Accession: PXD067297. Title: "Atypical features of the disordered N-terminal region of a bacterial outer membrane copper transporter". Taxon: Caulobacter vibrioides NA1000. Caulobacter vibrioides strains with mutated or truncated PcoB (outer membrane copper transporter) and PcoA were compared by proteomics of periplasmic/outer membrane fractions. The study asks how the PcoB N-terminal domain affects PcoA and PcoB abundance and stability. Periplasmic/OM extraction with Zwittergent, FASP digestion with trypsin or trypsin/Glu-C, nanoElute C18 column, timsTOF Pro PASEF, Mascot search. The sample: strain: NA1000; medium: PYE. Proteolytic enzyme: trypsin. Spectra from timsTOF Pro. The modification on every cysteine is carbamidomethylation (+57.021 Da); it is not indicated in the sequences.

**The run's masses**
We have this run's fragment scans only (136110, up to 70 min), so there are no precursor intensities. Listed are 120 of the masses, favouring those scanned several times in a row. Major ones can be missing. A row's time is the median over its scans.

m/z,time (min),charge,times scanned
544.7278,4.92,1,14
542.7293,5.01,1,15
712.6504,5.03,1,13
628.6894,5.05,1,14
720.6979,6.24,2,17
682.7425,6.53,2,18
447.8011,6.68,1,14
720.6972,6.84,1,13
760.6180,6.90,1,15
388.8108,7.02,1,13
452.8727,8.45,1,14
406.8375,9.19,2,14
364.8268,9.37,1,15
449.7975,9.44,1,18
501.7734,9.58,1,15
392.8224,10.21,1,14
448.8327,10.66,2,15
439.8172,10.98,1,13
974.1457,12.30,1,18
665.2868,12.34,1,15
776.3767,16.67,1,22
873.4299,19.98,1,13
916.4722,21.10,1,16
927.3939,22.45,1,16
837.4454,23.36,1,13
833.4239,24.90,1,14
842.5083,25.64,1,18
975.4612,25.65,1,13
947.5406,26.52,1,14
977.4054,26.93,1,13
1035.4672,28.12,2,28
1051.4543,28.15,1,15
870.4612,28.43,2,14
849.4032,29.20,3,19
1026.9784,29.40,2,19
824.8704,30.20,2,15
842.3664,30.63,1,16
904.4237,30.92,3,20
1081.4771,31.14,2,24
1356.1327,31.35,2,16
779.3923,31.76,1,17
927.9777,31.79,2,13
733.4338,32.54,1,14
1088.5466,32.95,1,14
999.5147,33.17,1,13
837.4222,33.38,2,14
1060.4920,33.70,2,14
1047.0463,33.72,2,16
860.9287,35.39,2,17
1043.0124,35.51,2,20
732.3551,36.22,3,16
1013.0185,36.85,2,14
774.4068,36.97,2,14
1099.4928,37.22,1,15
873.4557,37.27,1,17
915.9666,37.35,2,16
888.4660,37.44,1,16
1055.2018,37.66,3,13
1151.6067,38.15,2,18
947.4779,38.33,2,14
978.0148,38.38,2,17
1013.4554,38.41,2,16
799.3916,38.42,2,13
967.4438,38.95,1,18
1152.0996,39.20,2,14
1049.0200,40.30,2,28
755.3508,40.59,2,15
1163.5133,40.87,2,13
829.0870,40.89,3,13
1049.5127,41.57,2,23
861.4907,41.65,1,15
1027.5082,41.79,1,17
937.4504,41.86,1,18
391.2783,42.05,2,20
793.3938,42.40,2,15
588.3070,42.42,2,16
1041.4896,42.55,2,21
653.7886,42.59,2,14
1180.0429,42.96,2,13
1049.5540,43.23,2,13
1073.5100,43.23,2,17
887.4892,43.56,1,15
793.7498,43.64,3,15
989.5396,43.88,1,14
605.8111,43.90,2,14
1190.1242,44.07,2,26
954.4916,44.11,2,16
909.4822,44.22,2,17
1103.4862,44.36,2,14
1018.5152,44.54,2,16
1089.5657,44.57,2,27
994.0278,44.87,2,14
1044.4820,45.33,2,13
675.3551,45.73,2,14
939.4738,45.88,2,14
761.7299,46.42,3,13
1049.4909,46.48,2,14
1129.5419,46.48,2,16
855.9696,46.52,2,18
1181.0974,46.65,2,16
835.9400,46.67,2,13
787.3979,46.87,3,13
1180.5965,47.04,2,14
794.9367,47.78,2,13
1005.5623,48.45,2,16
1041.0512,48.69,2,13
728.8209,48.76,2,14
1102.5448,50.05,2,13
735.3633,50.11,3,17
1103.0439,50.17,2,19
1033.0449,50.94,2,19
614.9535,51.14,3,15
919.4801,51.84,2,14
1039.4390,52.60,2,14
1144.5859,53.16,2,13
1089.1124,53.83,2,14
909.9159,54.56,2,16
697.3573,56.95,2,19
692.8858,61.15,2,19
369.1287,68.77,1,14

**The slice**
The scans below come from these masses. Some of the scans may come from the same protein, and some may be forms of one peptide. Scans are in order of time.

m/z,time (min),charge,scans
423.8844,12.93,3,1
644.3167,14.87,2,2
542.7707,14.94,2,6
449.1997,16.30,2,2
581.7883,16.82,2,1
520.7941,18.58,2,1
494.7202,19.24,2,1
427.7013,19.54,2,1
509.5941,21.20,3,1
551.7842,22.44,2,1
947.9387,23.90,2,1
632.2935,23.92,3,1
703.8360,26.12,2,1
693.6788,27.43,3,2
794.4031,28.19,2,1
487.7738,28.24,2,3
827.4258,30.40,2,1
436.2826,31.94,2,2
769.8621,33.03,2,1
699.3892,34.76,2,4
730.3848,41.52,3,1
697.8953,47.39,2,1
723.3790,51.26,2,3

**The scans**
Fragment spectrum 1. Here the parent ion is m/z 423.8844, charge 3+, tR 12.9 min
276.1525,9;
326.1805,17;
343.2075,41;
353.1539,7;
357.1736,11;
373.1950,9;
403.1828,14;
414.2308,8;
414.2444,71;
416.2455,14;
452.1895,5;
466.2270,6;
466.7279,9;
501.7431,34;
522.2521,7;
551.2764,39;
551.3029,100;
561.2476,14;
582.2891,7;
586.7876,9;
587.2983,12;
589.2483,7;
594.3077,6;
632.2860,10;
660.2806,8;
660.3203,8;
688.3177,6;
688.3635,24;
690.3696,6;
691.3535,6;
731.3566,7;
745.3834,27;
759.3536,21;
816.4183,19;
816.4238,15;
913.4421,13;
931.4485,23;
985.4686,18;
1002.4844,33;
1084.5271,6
Candidates:
1) PAVADAGHHAPAR: confident
Protein: Chemoreceptor McpA (mcpA, Q00986)
Assigned peaks:
- 343.2075: y3
- 414.2444: y4
- 551.3029: y5
- 276.1525: y5++
- 688.3635: y6
- 745.3834: y7
- 373.1950: y7++
- 816.4238: y8
- 931.4485: y9
- 466.2270: y9++
- 1002.4844: y10
- 501.7431: y10++
- 551.2764: y11++
- 582.2891: b7
- 326.1805: y3-NH3
- 913.4421: y9-H2O
- 1084.5271: y11-NH3
- 357.1736: AVAD internal
- 403.1828: AGHH internal

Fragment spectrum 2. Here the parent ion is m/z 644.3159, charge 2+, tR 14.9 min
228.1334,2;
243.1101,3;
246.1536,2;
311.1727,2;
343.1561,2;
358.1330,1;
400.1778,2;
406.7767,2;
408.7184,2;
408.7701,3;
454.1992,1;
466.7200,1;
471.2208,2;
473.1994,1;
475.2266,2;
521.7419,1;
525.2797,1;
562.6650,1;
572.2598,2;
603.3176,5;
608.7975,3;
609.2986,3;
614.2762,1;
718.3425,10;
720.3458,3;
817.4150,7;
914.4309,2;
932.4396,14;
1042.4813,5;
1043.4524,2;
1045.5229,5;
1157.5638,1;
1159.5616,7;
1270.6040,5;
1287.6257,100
Candidates:
1) AGNIDVDKNDAR: confident
Protein: Chemoreceptor McpA (mcpA, Q00986)
Assigned peaks:
- 246.1536: y2
- 475.2266: y4
- 603.3176: y5
- 718.3425: y6
- 817.4150: y7
- 932.4396: y8
- 466.7200: y8++
- 1045.5229: y9
- 1159.5616: y10
- 608.7975: y11++
- 243.1101: b3
- 471.2208: b5
- 1042.4813: b10
- 521.7419: b10++
- 914.4309: y8-H2O
- 454.1992: b5-NH3
- 1287.6257: precursor
- 473.1994: DKND internal
- 609.2986: y11++ iso1

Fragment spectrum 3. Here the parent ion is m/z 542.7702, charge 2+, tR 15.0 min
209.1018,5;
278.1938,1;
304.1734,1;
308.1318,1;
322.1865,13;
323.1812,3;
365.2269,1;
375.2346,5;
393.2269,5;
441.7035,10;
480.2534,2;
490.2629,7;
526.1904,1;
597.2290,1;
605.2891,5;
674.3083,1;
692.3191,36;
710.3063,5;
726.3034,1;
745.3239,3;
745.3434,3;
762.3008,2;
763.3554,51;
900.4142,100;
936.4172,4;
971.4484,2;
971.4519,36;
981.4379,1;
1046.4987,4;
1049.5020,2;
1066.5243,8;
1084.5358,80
Candidates:
1) IAHASDDLSR: confident
Protein: Chemoreceptor McpA (mcpA, Q00986)
Assigned peaks:
- 375.2346: y3
- 490.2629: y4
- 605.2891: y5
- 692.3191: y6
- 763.3554: y7
- 900.4142: y8
- 971.4519: y9
- 322.1865: b3
- 393.2269: b4
- 480.2534: b5
- 710.3063: b7
- 674.3083: y6-H2O
- 745.3434: y7-H2O
- 441.7035: y8-H2O++
- 304.1734: b3-H2O
- 365.2269: a4
- 1084.5358: precursor
- 209.1018: AH internal

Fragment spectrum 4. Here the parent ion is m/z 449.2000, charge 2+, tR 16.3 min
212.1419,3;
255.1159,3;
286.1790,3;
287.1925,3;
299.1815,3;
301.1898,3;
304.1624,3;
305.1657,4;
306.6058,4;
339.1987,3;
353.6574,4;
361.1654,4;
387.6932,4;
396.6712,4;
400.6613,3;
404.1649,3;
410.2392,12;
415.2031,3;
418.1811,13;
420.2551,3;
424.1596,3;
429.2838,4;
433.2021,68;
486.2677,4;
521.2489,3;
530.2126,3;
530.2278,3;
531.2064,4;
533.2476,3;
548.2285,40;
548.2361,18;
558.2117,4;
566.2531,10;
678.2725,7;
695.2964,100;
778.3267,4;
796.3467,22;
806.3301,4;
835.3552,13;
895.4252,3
Candidates:
1) TTFDERE: confident
Protein: DUF1476 domain-containing protein (CCNA_02575, A0A0H3CAW0)
Assigned peaks:
- 304.1624: y2
- 433.2021: y3
- 548.2285: y4
- 695.2964: y5
- 796.3467: y6
- 531.2064: y4-NH3
- 678.2725: y5-NH3
- 778.3267: y6-H2O

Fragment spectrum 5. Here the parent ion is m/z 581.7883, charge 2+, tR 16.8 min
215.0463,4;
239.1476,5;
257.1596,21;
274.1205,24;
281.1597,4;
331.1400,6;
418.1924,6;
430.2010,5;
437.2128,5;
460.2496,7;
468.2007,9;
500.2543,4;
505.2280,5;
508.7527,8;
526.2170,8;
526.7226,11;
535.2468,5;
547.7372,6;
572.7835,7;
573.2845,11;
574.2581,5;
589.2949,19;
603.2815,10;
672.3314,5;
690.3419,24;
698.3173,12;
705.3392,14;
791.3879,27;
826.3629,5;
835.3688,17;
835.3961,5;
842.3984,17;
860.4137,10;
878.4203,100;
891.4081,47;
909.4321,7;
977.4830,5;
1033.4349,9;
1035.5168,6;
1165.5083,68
Candidates:
1) GAGVSTTEGEVR: confident
Protein: DUF1476 domain-containing protein (CCNA_02575, A0A0H3CAW0)
Assigned peaks:
- 460.2496: y4
- 589.2949: y5
- 690.3419: y6
- 791.3879: y7
- 878.4203: y8
- 977.4830: y9
- 257.1596: y2-NH3
- 672.3314: y6-H2O
- 860.4137: y8-H2O
- 508.7527: y10-H2O++
- 572.7835: precursor-H2O++
Probably co-isolated: LCGETVDADGK (2+), giving b2 274.1205, b3 331.1400, y5 505.2280, y7 705.3392, y9 891.4081

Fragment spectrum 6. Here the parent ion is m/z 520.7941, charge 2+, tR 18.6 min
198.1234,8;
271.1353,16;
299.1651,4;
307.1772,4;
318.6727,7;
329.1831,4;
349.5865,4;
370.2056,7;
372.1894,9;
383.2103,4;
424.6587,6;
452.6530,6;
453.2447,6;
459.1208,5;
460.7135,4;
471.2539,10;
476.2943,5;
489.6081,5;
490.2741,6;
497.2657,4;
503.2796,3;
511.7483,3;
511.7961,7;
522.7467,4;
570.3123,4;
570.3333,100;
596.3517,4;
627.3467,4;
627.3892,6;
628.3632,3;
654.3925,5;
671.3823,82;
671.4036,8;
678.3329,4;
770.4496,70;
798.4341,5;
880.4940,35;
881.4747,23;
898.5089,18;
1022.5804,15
Candidates:
1) AAQVTPQVAR: fairly confident
Protein: Multidrug resistance protein A, efflux pump (CCNA_03830, A0A0H3CCL9)
Assigned peaks:
- 570.3333: y5
- 671.3823: y6
- 770.4496: y7
- 898.5089: y8
- 271.1353: b3
- 370.2056: b4
- 471.2539: b5
- 880.4940: y8-H2O
- 881.4747: y8-NH3
- 453.2447: b5-H2O
- 511.7961: precursor-H2O++
- 329.1831: QVT internal

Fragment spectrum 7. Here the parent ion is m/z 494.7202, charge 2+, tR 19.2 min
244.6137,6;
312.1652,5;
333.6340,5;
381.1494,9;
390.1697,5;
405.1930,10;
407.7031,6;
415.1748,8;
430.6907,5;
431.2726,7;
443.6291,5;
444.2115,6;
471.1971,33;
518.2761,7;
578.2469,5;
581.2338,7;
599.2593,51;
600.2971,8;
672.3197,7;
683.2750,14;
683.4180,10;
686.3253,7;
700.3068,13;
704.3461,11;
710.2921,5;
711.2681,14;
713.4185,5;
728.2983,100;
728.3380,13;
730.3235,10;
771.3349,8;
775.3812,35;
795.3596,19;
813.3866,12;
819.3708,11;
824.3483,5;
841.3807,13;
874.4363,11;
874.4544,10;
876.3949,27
Candidates:
1) FAHDQELE: fairly confident
Protein: DUF1476 domain-containing protein (CCNA_02575, A0A0H3CAW0)
Assigned peaks:
- 471.1971: b4
- 599.2593: b5
- 728.2983: b6
- 841.3807: b7
- 710.2921: b6-H2O
- 711.2681: b6-NH3
- 824.3483: b7-NH3
- 700.3068: a6
- 813.3866: a7
- 381.1494: HDQ internal

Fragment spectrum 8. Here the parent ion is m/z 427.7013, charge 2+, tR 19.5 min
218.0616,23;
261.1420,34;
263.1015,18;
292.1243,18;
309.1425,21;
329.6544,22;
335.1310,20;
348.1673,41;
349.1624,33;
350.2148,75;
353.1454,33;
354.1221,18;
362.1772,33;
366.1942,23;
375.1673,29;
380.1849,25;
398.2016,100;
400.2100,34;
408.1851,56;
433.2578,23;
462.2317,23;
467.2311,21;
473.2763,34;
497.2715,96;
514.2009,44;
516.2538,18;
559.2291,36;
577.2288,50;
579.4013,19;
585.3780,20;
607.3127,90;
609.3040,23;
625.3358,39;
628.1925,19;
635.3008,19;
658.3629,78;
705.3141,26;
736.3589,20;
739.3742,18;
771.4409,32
Candidates:
1) DNQVHLE: confident
Protein: Chemoreceptor McpA (mcpA, Q00986)
Assigned peaks:
- 261.1420: y2
- 398.2016: y3
- 497.2715: y4
- 625.3358: y5
- 739.3742: y6
- 607.3127: y5-H2O
- 577.2288: b5-NH3

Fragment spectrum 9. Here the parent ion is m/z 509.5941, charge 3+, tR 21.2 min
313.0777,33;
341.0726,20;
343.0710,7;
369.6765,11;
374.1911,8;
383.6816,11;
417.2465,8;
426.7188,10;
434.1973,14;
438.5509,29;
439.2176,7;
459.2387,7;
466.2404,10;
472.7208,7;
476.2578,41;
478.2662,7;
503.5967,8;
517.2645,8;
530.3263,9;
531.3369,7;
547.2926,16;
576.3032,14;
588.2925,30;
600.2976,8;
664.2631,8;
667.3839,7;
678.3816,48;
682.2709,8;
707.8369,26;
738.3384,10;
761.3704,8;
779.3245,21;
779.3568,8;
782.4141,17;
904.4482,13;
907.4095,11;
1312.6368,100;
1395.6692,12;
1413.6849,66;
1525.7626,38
Candidates:
1) LTHIRDDEAPGFR: fairly confident
Protein: Ceramide hydroxylase (cerH, A0A0H3C677)
Assigned peaks:
- 476.2578: y4
- 547.2926: y5
- 588.2925: y10++
- 1312.6368: y11
- 1413.6849: y12
- 459.2387: y4-NH3
- 1395.6692: y12-H2O

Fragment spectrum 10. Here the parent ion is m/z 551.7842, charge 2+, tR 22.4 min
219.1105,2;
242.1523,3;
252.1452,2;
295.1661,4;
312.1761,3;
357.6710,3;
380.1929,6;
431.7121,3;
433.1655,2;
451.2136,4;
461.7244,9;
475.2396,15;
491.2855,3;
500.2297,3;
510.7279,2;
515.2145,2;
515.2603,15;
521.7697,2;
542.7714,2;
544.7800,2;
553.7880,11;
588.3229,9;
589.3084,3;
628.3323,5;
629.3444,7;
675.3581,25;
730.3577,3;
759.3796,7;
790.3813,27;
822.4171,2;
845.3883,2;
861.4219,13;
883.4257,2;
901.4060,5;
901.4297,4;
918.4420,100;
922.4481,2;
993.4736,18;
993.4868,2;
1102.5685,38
Candidates:
1) ALGADSLYHR: confident
Protein: Ceramide hydroxylase (cerH, A0A0H3C677)
Assigned peaks:
- 312.1761: y2
- 475.2396: y3
- 588.3229: y4
- 675.3581: y5
- 790.3813: y6
- 861.4219: y7
- 918.4420: y8
- 242.1523: b3
- 628.3323: b7
- 901.4060: y8-NH3
- 451.2136: y8-NH3++
- 542.7714: precursor-H2O++
- 1102.5685: precursor

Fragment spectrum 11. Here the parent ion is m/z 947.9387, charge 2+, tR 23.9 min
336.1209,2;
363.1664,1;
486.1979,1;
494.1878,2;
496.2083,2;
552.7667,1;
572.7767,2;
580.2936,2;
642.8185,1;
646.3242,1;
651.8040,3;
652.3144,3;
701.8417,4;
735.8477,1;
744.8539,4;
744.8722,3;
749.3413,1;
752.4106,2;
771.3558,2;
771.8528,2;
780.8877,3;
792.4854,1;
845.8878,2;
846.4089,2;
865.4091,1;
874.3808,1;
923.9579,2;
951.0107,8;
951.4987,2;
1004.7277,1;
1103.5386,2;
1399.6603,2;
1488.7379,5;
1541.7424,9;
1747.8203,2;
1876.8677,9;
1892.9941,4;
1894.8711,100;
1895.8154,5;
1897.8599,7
Candidates:
1) GEATHSGQVVHQAVSAMGE: leaning
Protein: Chemoreceptor McpA (mcpA, Q00986), if the peptide is right
Assigned peaks:
- 336.1209: y3
- 494.1878: y5
- 1399.6603: y14
- 496.2083: b5
- 1103.5386: b11
- 651.8040: b13++
- 1488.7379: b15
- 744.8722: b15++
- 845.8878: b17++
- 1747.8203: b18
- 846.4089: y17-NH3++
- 642.8185: b13-H2O++
- 735.8477: b15-H2O++
- 1541.7424: b16-H2O
- 865.4091: b18-H2O++
- 1894.8711: precursor

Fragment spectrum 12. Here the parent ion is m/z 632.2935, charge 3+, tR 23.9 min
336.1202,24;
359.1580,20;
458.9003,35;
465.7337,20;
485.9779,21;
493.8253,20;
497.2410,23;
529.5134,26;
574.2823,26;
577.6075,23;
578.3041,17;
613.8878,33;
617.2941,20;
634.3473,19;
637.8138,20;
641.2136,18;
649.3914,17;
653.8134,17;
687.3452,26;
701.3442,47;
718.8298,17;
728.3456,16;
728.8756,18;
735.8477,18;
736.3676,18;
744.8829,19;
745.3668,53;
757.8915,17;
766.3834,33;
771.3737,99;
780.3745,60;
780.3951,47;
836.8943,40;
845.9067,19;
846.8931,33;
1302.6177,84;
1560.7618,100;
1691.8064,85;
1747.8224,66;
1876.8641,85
Candidates:
1) GEATHSGQVVHQAVSAMGE: tentative
Protein: Chemoreceptor McpA (mcpA, Q00986), if the peptide is right
Assigned peaks:
- 336.1202: y3
- 359.1580: b4
- 1302.6177: b13
- 701.3442: b14++
- 780.3745: b16++
- 845.9067: b17++
- 1747.8224: b18
- 1691.8064: y17-NH3
- 735.8477: b15-H2O++
- 771.3737: b16-H2O++
- 836.8943: b17-H2O++

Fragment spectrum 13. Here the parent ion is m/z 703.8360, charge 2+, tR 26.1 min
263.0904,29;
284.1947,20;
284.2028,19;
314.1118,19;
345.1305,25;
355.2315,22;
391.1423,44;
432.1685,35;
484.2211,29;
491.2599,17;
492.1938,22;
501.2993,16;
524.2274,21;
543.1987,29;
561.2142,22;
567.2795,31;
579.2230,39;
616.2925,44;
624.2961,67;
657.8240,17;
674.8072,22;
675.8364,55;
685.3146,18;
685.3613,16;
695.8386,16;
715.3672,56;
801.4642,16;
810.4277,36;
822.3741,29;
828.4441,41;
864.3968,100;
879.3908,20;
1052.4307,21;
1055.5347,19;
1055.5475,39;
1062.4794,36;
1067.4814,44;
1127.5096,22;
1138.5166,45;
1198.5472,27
Candidates:
1) VIAASTDGLSTGADE: confident
Protein: Chemoreceptor McpA (mcpA, Q00986)
Assigned peaks:
- 263.0904: y2
- 391.1423: y4
- 492.1938: y5
- 579.2230: y6
- 1052.4307: y11
- 284.1947: b3
- 355.2315: b4
- 715.3672: b8
- 828.4441: b9
- 561.2142: y6-H2O
- 810.4277: b9-H2O
- 1055.5347: b12-H2O

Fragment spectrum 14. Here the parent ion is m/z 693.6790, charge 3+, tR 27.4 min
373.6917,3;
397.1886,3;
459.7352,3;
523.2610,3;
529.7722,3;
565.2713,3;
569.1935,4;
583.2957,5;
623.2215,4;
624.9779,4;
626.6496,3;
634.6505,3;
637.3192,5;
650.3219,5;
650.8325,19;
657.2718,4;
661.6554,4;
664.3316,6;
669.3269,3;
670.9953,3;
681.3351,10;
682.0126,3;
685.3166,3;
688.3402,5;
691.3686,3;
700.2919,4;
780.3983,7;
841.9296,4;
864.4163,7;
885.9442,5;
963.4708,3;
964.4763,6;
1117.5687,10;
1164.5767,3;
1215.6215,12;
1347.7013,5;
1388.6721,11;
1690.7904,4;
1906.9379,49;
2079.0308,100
Candidates:
1) ATHSGQVVHQAVSAMGEIEK: fairly confident
Protein: Chemoreceptor McpA (mcpA, Q00986)
Assigned peaks:
- 864.4163: y8
- 963.4708: y9
- 650.3219: y12++
- 841.9296: y16++
- 1906.9379: y18
- 397.1886: b4
- 681.3351: b7
- 780.3983: b8
- 523.2610: b10++
- 1215.6215: b12
- 1690.7904: b17
- 688.3402: y6-H2O
- 2079.0308: precursor

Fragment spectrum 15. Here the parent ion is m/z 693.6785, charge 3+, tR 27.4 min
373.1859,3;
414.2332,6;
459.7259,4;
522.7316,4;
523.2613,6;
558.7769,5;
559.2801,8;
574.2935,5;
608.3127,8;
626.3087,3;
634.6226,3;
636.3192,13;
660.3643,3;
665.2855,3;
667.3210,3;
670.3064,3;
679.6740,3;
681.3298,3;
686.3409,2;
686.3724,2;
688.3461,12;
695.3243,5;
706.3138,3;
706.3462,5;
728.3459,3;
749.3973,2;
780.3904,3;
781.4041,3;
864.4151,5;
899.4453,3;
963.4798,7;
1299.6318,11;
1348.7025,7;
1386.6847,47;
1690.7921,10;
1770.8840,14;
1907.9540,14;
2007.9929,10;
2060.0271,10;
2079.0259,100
The same precursor as scan 14 and at about the same time. Recurring here: scan 14's b7, b8, b10++, b17, y8 and y9.
Candidates:
1) ATHSGQVVHQAVSAMGEIEK: fairly confident
Protein: Chemoreceptor McpA (mcpA, Q00986)
Assigned peaks:
- 706.3462: y6
- 864.4151: y8
- 963.4798: y9
- 1299.6318: y12
- 749.3973: y14++
- 636.3192: y18+++
- 2007.9929: y19
- 681.3298: b7
- 780.3904: b8
- 523.2613: b10++
- 558.7769: b11++
- 608.3127: b12++
- 1690.7921: b17
- 899.4453: b9-H2O
- 2079.0259: precursor

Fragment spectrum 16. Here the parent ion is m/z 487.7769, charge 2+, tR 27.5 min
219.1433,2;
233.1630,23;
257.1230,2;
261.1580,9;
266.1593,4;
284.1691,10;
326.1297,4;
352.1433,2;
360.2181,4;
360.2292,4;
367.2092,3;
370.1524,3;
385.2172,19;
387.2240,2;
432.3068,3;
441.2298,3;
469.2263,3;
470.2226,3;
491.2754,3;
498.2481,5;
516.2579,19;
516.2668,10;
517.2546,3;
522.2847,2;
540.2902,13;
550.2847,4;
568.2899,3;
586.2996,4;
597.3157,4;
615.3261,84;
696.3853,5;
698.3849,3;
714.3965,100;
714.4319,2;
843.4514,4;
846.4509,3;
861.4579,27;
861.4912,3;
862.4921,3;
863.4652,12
Candidates:
1) LFVVMTHK: confident
Protein: Chemoreceptor McpA (mcpA, Q00986)
Assigned peaks:
- 284.1691: y2
- 385.2172: y3
- 516.2579: y4
- 615.3261: y5
- 714.3965: y6
- 861.4579: y7
- 261.1580: b2
- 360.2292: b3
- 266.1593: y2-H2O
- 367.2092: y3-H2O
- 498.2481: y4-H2O
- 597.3157: y5-H2O
- 696.3853: y6-H2O
- 843.4514: y7-H2O
- 233.1630: a2
- 352.1433: MTH-H2O internal
- 370.1524: MTH internal

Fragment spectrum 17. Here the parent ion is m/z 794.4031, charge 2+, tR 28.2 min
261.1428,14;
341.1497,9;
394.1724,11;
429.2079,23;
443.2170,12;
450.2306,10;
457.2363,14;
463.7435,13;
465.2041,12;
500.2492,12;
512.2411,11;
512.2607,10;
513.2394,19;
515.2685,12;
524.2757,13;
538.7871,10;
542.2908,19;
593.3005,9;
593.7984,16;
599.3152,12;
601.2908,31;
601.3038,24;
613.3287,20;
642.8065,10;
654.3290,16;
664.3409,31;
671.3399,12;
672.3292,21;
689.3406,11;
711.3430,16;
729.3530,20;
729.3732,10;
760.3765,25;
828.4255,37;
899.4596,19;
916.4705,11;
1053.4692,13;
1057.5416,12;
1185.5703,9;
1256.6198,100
Candidates:
1) AAATQSAAGVASAQAALE: confident
Protein: Multidrug resistance protein A, efflux pump (CCNA_03830, A0A0H3CCL9)
Assigned peaks:
- 261.1428: y2
- 689.3406: y7
- 760.3765: y8
- 916.4705: y10
- 443.2170: b5
- 601.2908: b7
- 672.3292: b8
- 729.3530: b9
- 828.4255: b10
- 899.4596: b11
- 1057.5416: b13
- 1185.5703: b14
- 1256.6198: b15
- 671.3399: y7-H2O
- 512.2411: b6-H2O
- 513.2394: b6-NH3
- 654.3290: b8-H2O
- 711.3430: b9-H2O

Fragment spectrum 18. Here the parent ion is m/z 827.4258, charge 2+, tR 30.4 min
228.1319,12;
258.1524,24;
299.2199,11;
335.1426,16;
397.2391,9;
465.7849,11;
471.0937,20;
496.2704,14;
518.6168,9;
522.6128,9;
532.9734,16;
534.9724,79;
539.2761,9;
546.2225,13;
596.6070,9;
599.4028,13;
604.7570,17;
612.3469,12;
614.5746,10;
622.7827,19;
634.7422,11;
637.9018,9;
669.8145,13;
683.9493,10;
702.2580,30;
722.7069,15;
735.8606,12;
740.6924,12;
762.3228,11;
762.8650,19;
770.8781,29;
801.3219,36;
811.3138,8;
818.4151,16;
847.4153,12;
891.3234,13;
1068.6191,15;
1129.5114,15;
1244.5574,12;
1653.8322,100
Candidates:
1) LAIINTGAVVDHDCR: tentative
2) LAILNTGAVVDHDCR: doubtful
Leucine and isoleucine cannot be told apart here.
Protein: UDP-perosamine 4-acetyl transferase PerB (perB, A0A0H3C781), if the peptide is right
Assigned peaks (first sequence):
- 702.2580: y5
- 801.3219: y6
- 1129.5114: y10
- 770.8781: y14++
- 669.8145: y12-H2O++
- 818.4151: precursor-H2O++
- 1653.8322: precursor

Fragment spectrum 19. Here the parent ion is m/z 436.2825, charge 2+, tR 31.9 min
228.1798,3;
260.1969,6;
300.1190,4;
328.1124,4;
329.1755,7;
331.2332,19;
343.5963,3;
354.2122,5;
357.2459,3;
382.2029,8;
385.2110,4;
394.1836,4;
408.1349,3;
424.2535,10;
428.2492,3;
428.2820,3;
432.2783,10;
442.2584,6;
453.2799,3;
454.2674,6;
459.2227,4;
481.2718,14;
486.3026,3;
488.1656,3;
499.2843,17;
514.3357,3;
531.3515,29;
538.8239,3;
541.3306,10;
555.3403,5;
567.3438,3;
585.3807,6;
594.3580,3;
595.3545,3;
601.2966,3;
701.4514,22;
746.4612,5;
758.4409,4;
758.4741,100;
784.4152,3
Candidates:
1) LGGIVTALK: confident
Protein: Chemoreceptor McpA (mcpA, Q00986)
Assigned peaks:
- 260.1969: y2
- 331.2332: y3
- 432.2783: y4
- 531.3515: y5
- 701.4514: y7
- 758.4741: y8
- 541.3306: b6
- 594.3580: b7-H2O

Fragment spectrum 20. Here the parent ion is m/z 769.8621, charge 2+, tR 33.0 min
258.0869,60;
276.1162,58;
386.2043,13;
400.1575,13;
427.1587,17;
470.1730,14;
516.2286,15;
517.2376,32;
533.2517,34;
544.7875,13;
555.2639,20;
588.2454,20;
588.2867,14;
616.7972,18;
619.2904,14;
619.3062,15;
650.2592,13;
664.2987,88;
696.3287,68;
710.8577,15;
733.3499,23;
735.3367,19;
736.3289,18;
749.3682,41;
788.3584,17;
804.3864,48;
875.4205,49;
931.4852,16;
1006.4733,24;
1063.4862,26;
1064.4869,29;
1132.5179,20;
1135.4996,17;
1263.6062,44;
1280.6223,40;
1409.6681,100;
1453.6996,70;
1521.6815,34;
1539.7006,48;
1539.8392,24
Candidates:
1) LKDDFNAAMGSLQE: confident
Protein: Chemoreceptor McpA (mcpA, Q00986)
Assigned peaks:
- 276.1162: y2
- 533.2517: y5
- 664.2987: y6
- 735.3367: y7
- 619.3062: b5
- 733.3499: b6
- 804.3864: b7
- 875.4205: b8
- 1006.4733: b9
- 1063.4862: b10
- 1263.6062: b12
- 696.3287: b13++
- 516.2286: y5-NH3
- 788.3584: y8-H2O
- 1132.5179: b11-H2O
- 386.2043: GSLQ internal
- 1064.4869: b10 iso1

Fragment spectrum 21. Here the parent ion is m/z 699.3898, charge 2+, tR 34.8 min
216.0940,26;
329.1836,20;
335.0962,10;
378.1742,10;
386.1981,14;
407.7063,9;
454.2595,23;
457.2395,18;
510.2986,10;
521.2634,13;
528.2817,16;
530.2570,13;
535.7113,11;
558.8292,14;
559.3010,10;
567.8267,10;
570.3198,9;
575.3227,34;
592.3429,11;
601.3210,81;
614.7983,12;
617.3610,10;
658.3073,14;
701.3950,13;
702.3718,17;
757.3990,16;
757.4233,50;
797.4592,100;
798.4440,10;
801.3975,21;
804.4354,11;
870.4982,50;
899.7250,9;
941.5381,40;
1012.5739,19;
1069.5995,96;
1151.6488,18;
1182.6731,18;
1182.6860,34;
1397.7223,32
Candidates:
1) SQLGAALRPGLSVE: confident
Protein: Multidrug resistance protein A, efflux pump (CCNA_03830, A0A0H3CCL9)
Assigned peaks:
- 601.3210: y6
- 757.4233: y7
- 870.4982: y8
- 941.5381: y9
- 1012.5739: y10
- 1069.5995: y11
- 1182.6860: y12
- 216.0940: b2
- 329.1836: b3
- 386.1981: b4
- 457.2395: b5
- 528.2817: b6
- 797.4592: b8
- 1151.6488: b12
- 567.8267: b12-NH3++
- 617.3610: b13-NH3++

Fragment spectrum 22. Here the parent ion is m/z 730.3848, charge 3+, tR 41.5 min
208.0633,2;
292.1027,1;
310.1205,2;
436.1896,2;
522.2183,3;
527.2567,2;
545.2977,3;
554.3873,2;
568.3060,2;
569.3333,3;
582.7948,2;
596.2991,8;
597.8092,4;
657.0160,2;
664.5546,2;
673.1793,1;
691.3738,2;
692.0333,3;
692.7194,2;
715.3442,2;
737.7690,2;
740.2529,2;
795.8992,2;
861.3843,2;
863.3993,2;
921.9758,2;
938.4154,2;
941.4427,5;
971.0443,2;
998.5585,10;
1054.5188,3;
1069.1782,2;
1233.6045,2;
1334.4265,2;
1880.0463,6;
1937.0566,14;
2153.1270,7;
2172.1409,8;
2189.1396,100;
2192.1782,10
Candidates:
1) DHGFSLVNAIHPSAVVSPSVR: fairly confident
Protein: UDP-perosamine 4-acetyl transferase PerB (perB, A0A0H3C781)
Assigned peaks:
- 545.2977: y5
- 998.5585: y10
- 568.3060: y11++
- 1880.0463: y18
- 1937.0566: y19
- 310.1205: b3
- 941.4427: b9
- 1054.5188: b10
- 596.2991: b11++
- 292.1027: b3-H2O
- 715.3442: b14-NH3++
- 2189.1396: precursor

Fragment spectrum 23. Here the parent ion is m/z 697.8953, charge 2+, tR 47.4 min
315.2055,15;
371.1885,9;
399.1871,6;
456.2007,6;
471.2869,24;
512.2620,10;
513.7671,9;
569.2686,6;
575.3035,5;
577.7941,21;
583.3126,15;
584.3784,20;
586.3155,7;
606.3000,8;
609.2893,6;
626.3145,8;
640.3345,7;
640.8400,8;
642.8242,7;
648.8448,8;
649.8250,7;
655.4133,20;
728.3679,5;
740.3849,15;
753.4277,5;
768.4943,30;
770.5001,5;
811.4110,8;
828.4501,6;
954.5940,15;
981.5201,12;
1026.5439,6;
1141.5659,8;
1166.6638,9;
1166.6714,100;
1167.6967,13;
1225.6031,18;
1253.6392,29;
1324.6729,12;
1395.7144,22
Candidates:
1) DLPDSVLAIGVPAK: confident
Protein: UDP-perosamine 4-acetyl transferase PerB (perB, A0A0H3C781)
Assigned peaks:
- 315.2055: y3
- 471.2869: y5
- 584.3784: y6
- 655.4133: y7
- 768.4943: y8
- 954.5940: y10
- 1166.6714: y12
- 740.3849: b7
- 811.4110: b8
- 981.5201: b10
- 609.2893: b6-H2O
- 399.1871: PDSV internal

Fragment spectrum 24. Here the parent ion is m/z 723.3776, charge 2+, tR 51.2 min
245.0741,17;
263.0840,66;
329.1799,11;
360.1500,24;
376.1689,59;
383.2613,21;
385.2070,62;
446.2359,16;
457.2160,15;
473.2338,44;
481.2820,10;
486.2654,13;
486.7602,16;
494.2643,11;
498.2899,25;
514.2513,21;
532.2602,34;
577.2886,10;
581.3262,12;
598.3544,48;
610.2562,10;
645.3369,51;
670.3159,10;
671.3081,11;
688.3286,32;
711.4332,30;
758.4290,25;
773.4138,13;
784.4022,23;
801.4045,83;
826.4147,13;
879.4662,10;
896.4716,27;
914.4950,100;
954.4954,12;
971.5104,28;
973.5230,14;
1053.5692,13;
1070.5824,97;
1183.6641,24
Candidates:
1) SSGQISQIIGVIDE: confident
Protein: Chemoreceptor McpA (mcpA, Q00986)
Assigned peaks:
- 263.0840: y2
- 376.1689: y3
- 532.2602: y5
- 645.3369: y6
- 758.4290: y7
- 973.5230: y9
- 360.1500: b4
- 473.2338: b5
- 688.3286: b7
- 801.4045: b8
- 914.4950: b9
- 971.5104: b10
- 1070.5824: b11
- 1183.6641: b12
- 245.0741: y2-H2O
- 514.2513: y5-H2O
- 670.3159: b7-H2O
- 671.3081: b7-NH3
- 896.4716: b9-H2O
- 954.4954: b10-NH3
- 1053.5692: b11-NH3
- 773.4138: a8
- 329.1799: QIS internal
- 383.2613: IIGV internal
- 385.2070: GVID internal

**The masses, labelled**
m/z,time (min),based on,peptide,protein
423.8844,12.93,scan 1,PAVADAGHHAPAR,mcpA
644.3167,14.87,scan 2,AGNIDVDKNDAR,mcpA
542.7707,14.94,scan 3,IAHASDDLSR,mcpA
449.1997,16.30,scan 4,TTFDERE,DUF1476 domain-containing protein (A0A0H3CAW0)
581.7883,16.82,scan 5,GAGVSTTEGEVR,DUF1476 domain-containing protein (A0A0H3CAW0)
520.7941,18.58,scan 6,AAQVTPQVAR,"Multidrug resistance protein A, efflux pump (A0A0H3CCL9)"
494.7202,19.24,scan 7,FAHDQELE,DUF1476 domain-containing protein (A0A0H3CAW0)
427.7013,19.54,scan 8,DNQVHLE,mcpA
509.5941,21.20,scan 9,LTHIRDDEAPGFR,cerH
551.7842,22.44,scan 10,ALGADSLYHR,cerH
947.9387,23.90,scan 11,GEATHSGQVVHQAVSAMGE (uncertain),"mcpA, if the peptide is right"
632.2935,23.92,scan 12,GEATHSGQVVHQAVSAMGE (only a guess),"mcpA, if the peptide is right"
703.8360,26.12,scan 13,VIAASTDGLSTGADE,mcpA
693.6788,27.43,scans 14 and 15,ATHSGQVVHQAVSAMGEIEK,mcpA
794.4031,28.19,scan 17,AAATQSAAGVASAQAALE,"Multidrug resistance protein A, efflux pump (A0A0H3CCL9)"
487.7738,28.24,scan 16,LFVVMTHK,mcpA
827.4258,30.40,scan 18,LAIINTGAVVDHDCR (uncertain),"perB, if the peptide is right"
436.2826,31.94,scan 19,LGGIVTALK,mcpA
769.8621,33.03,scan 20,LKDDFNAAMGSLQE,mcpA
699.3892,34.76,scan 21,SQLGAALRPGLSVE,"Multidrug resistance protein A, efflux pump (A0A0H3CCL9)"
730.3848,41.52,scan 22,DHGFSLVNAIHPSAVVSPSVR,perB
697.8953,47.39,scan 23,DLPDSVLAIGVPAK,perB
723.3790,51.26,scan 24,SSGQISQIIGVIDE,mcpA

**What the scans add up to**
- Scans 1, 2, 3, 8, 13, 14, 15, 16, 19, 20 and 24: 10 peptides of Chemoreceptor McpA (mcpA, Q00986). These scans cover residues 72-91, 250-258, 262-268, 333-346, 350-374, 418-451 and 608-620 of its 657 residues. Scans 11 and 12 may belong here too.
- Scans 4, 5 and 7: 3 peptides of DUF1476 domain-containing protein (CCNA_02575, A0A0H3CAW0). These scans cover residues 2-8, 15-22 and 76-87 of its 104 residues.
- Scans 6, 17 and 21: 3 peptides of Multidrug resistance protein A, efflux pump (CCNA_03830, A0A0H3CCL9). These scans cover residues 161-178, 326-339 and 355-364 of its 369 residues.
- Scans 9 and 10: 2 peptides of Ceramide hydroxylase (cerH, A0A0H3C677). These scans cover residues 77-89 and 312-321 of its 351 residues.
- Scans 22 and 23: 2 peptides of UDP-perosamine 4-acetyl transferase PerB (perB, A0A0H3C781). These scans cover residues 88-108 and 196-209 of its 215 residues. Scan 18 may belong here too.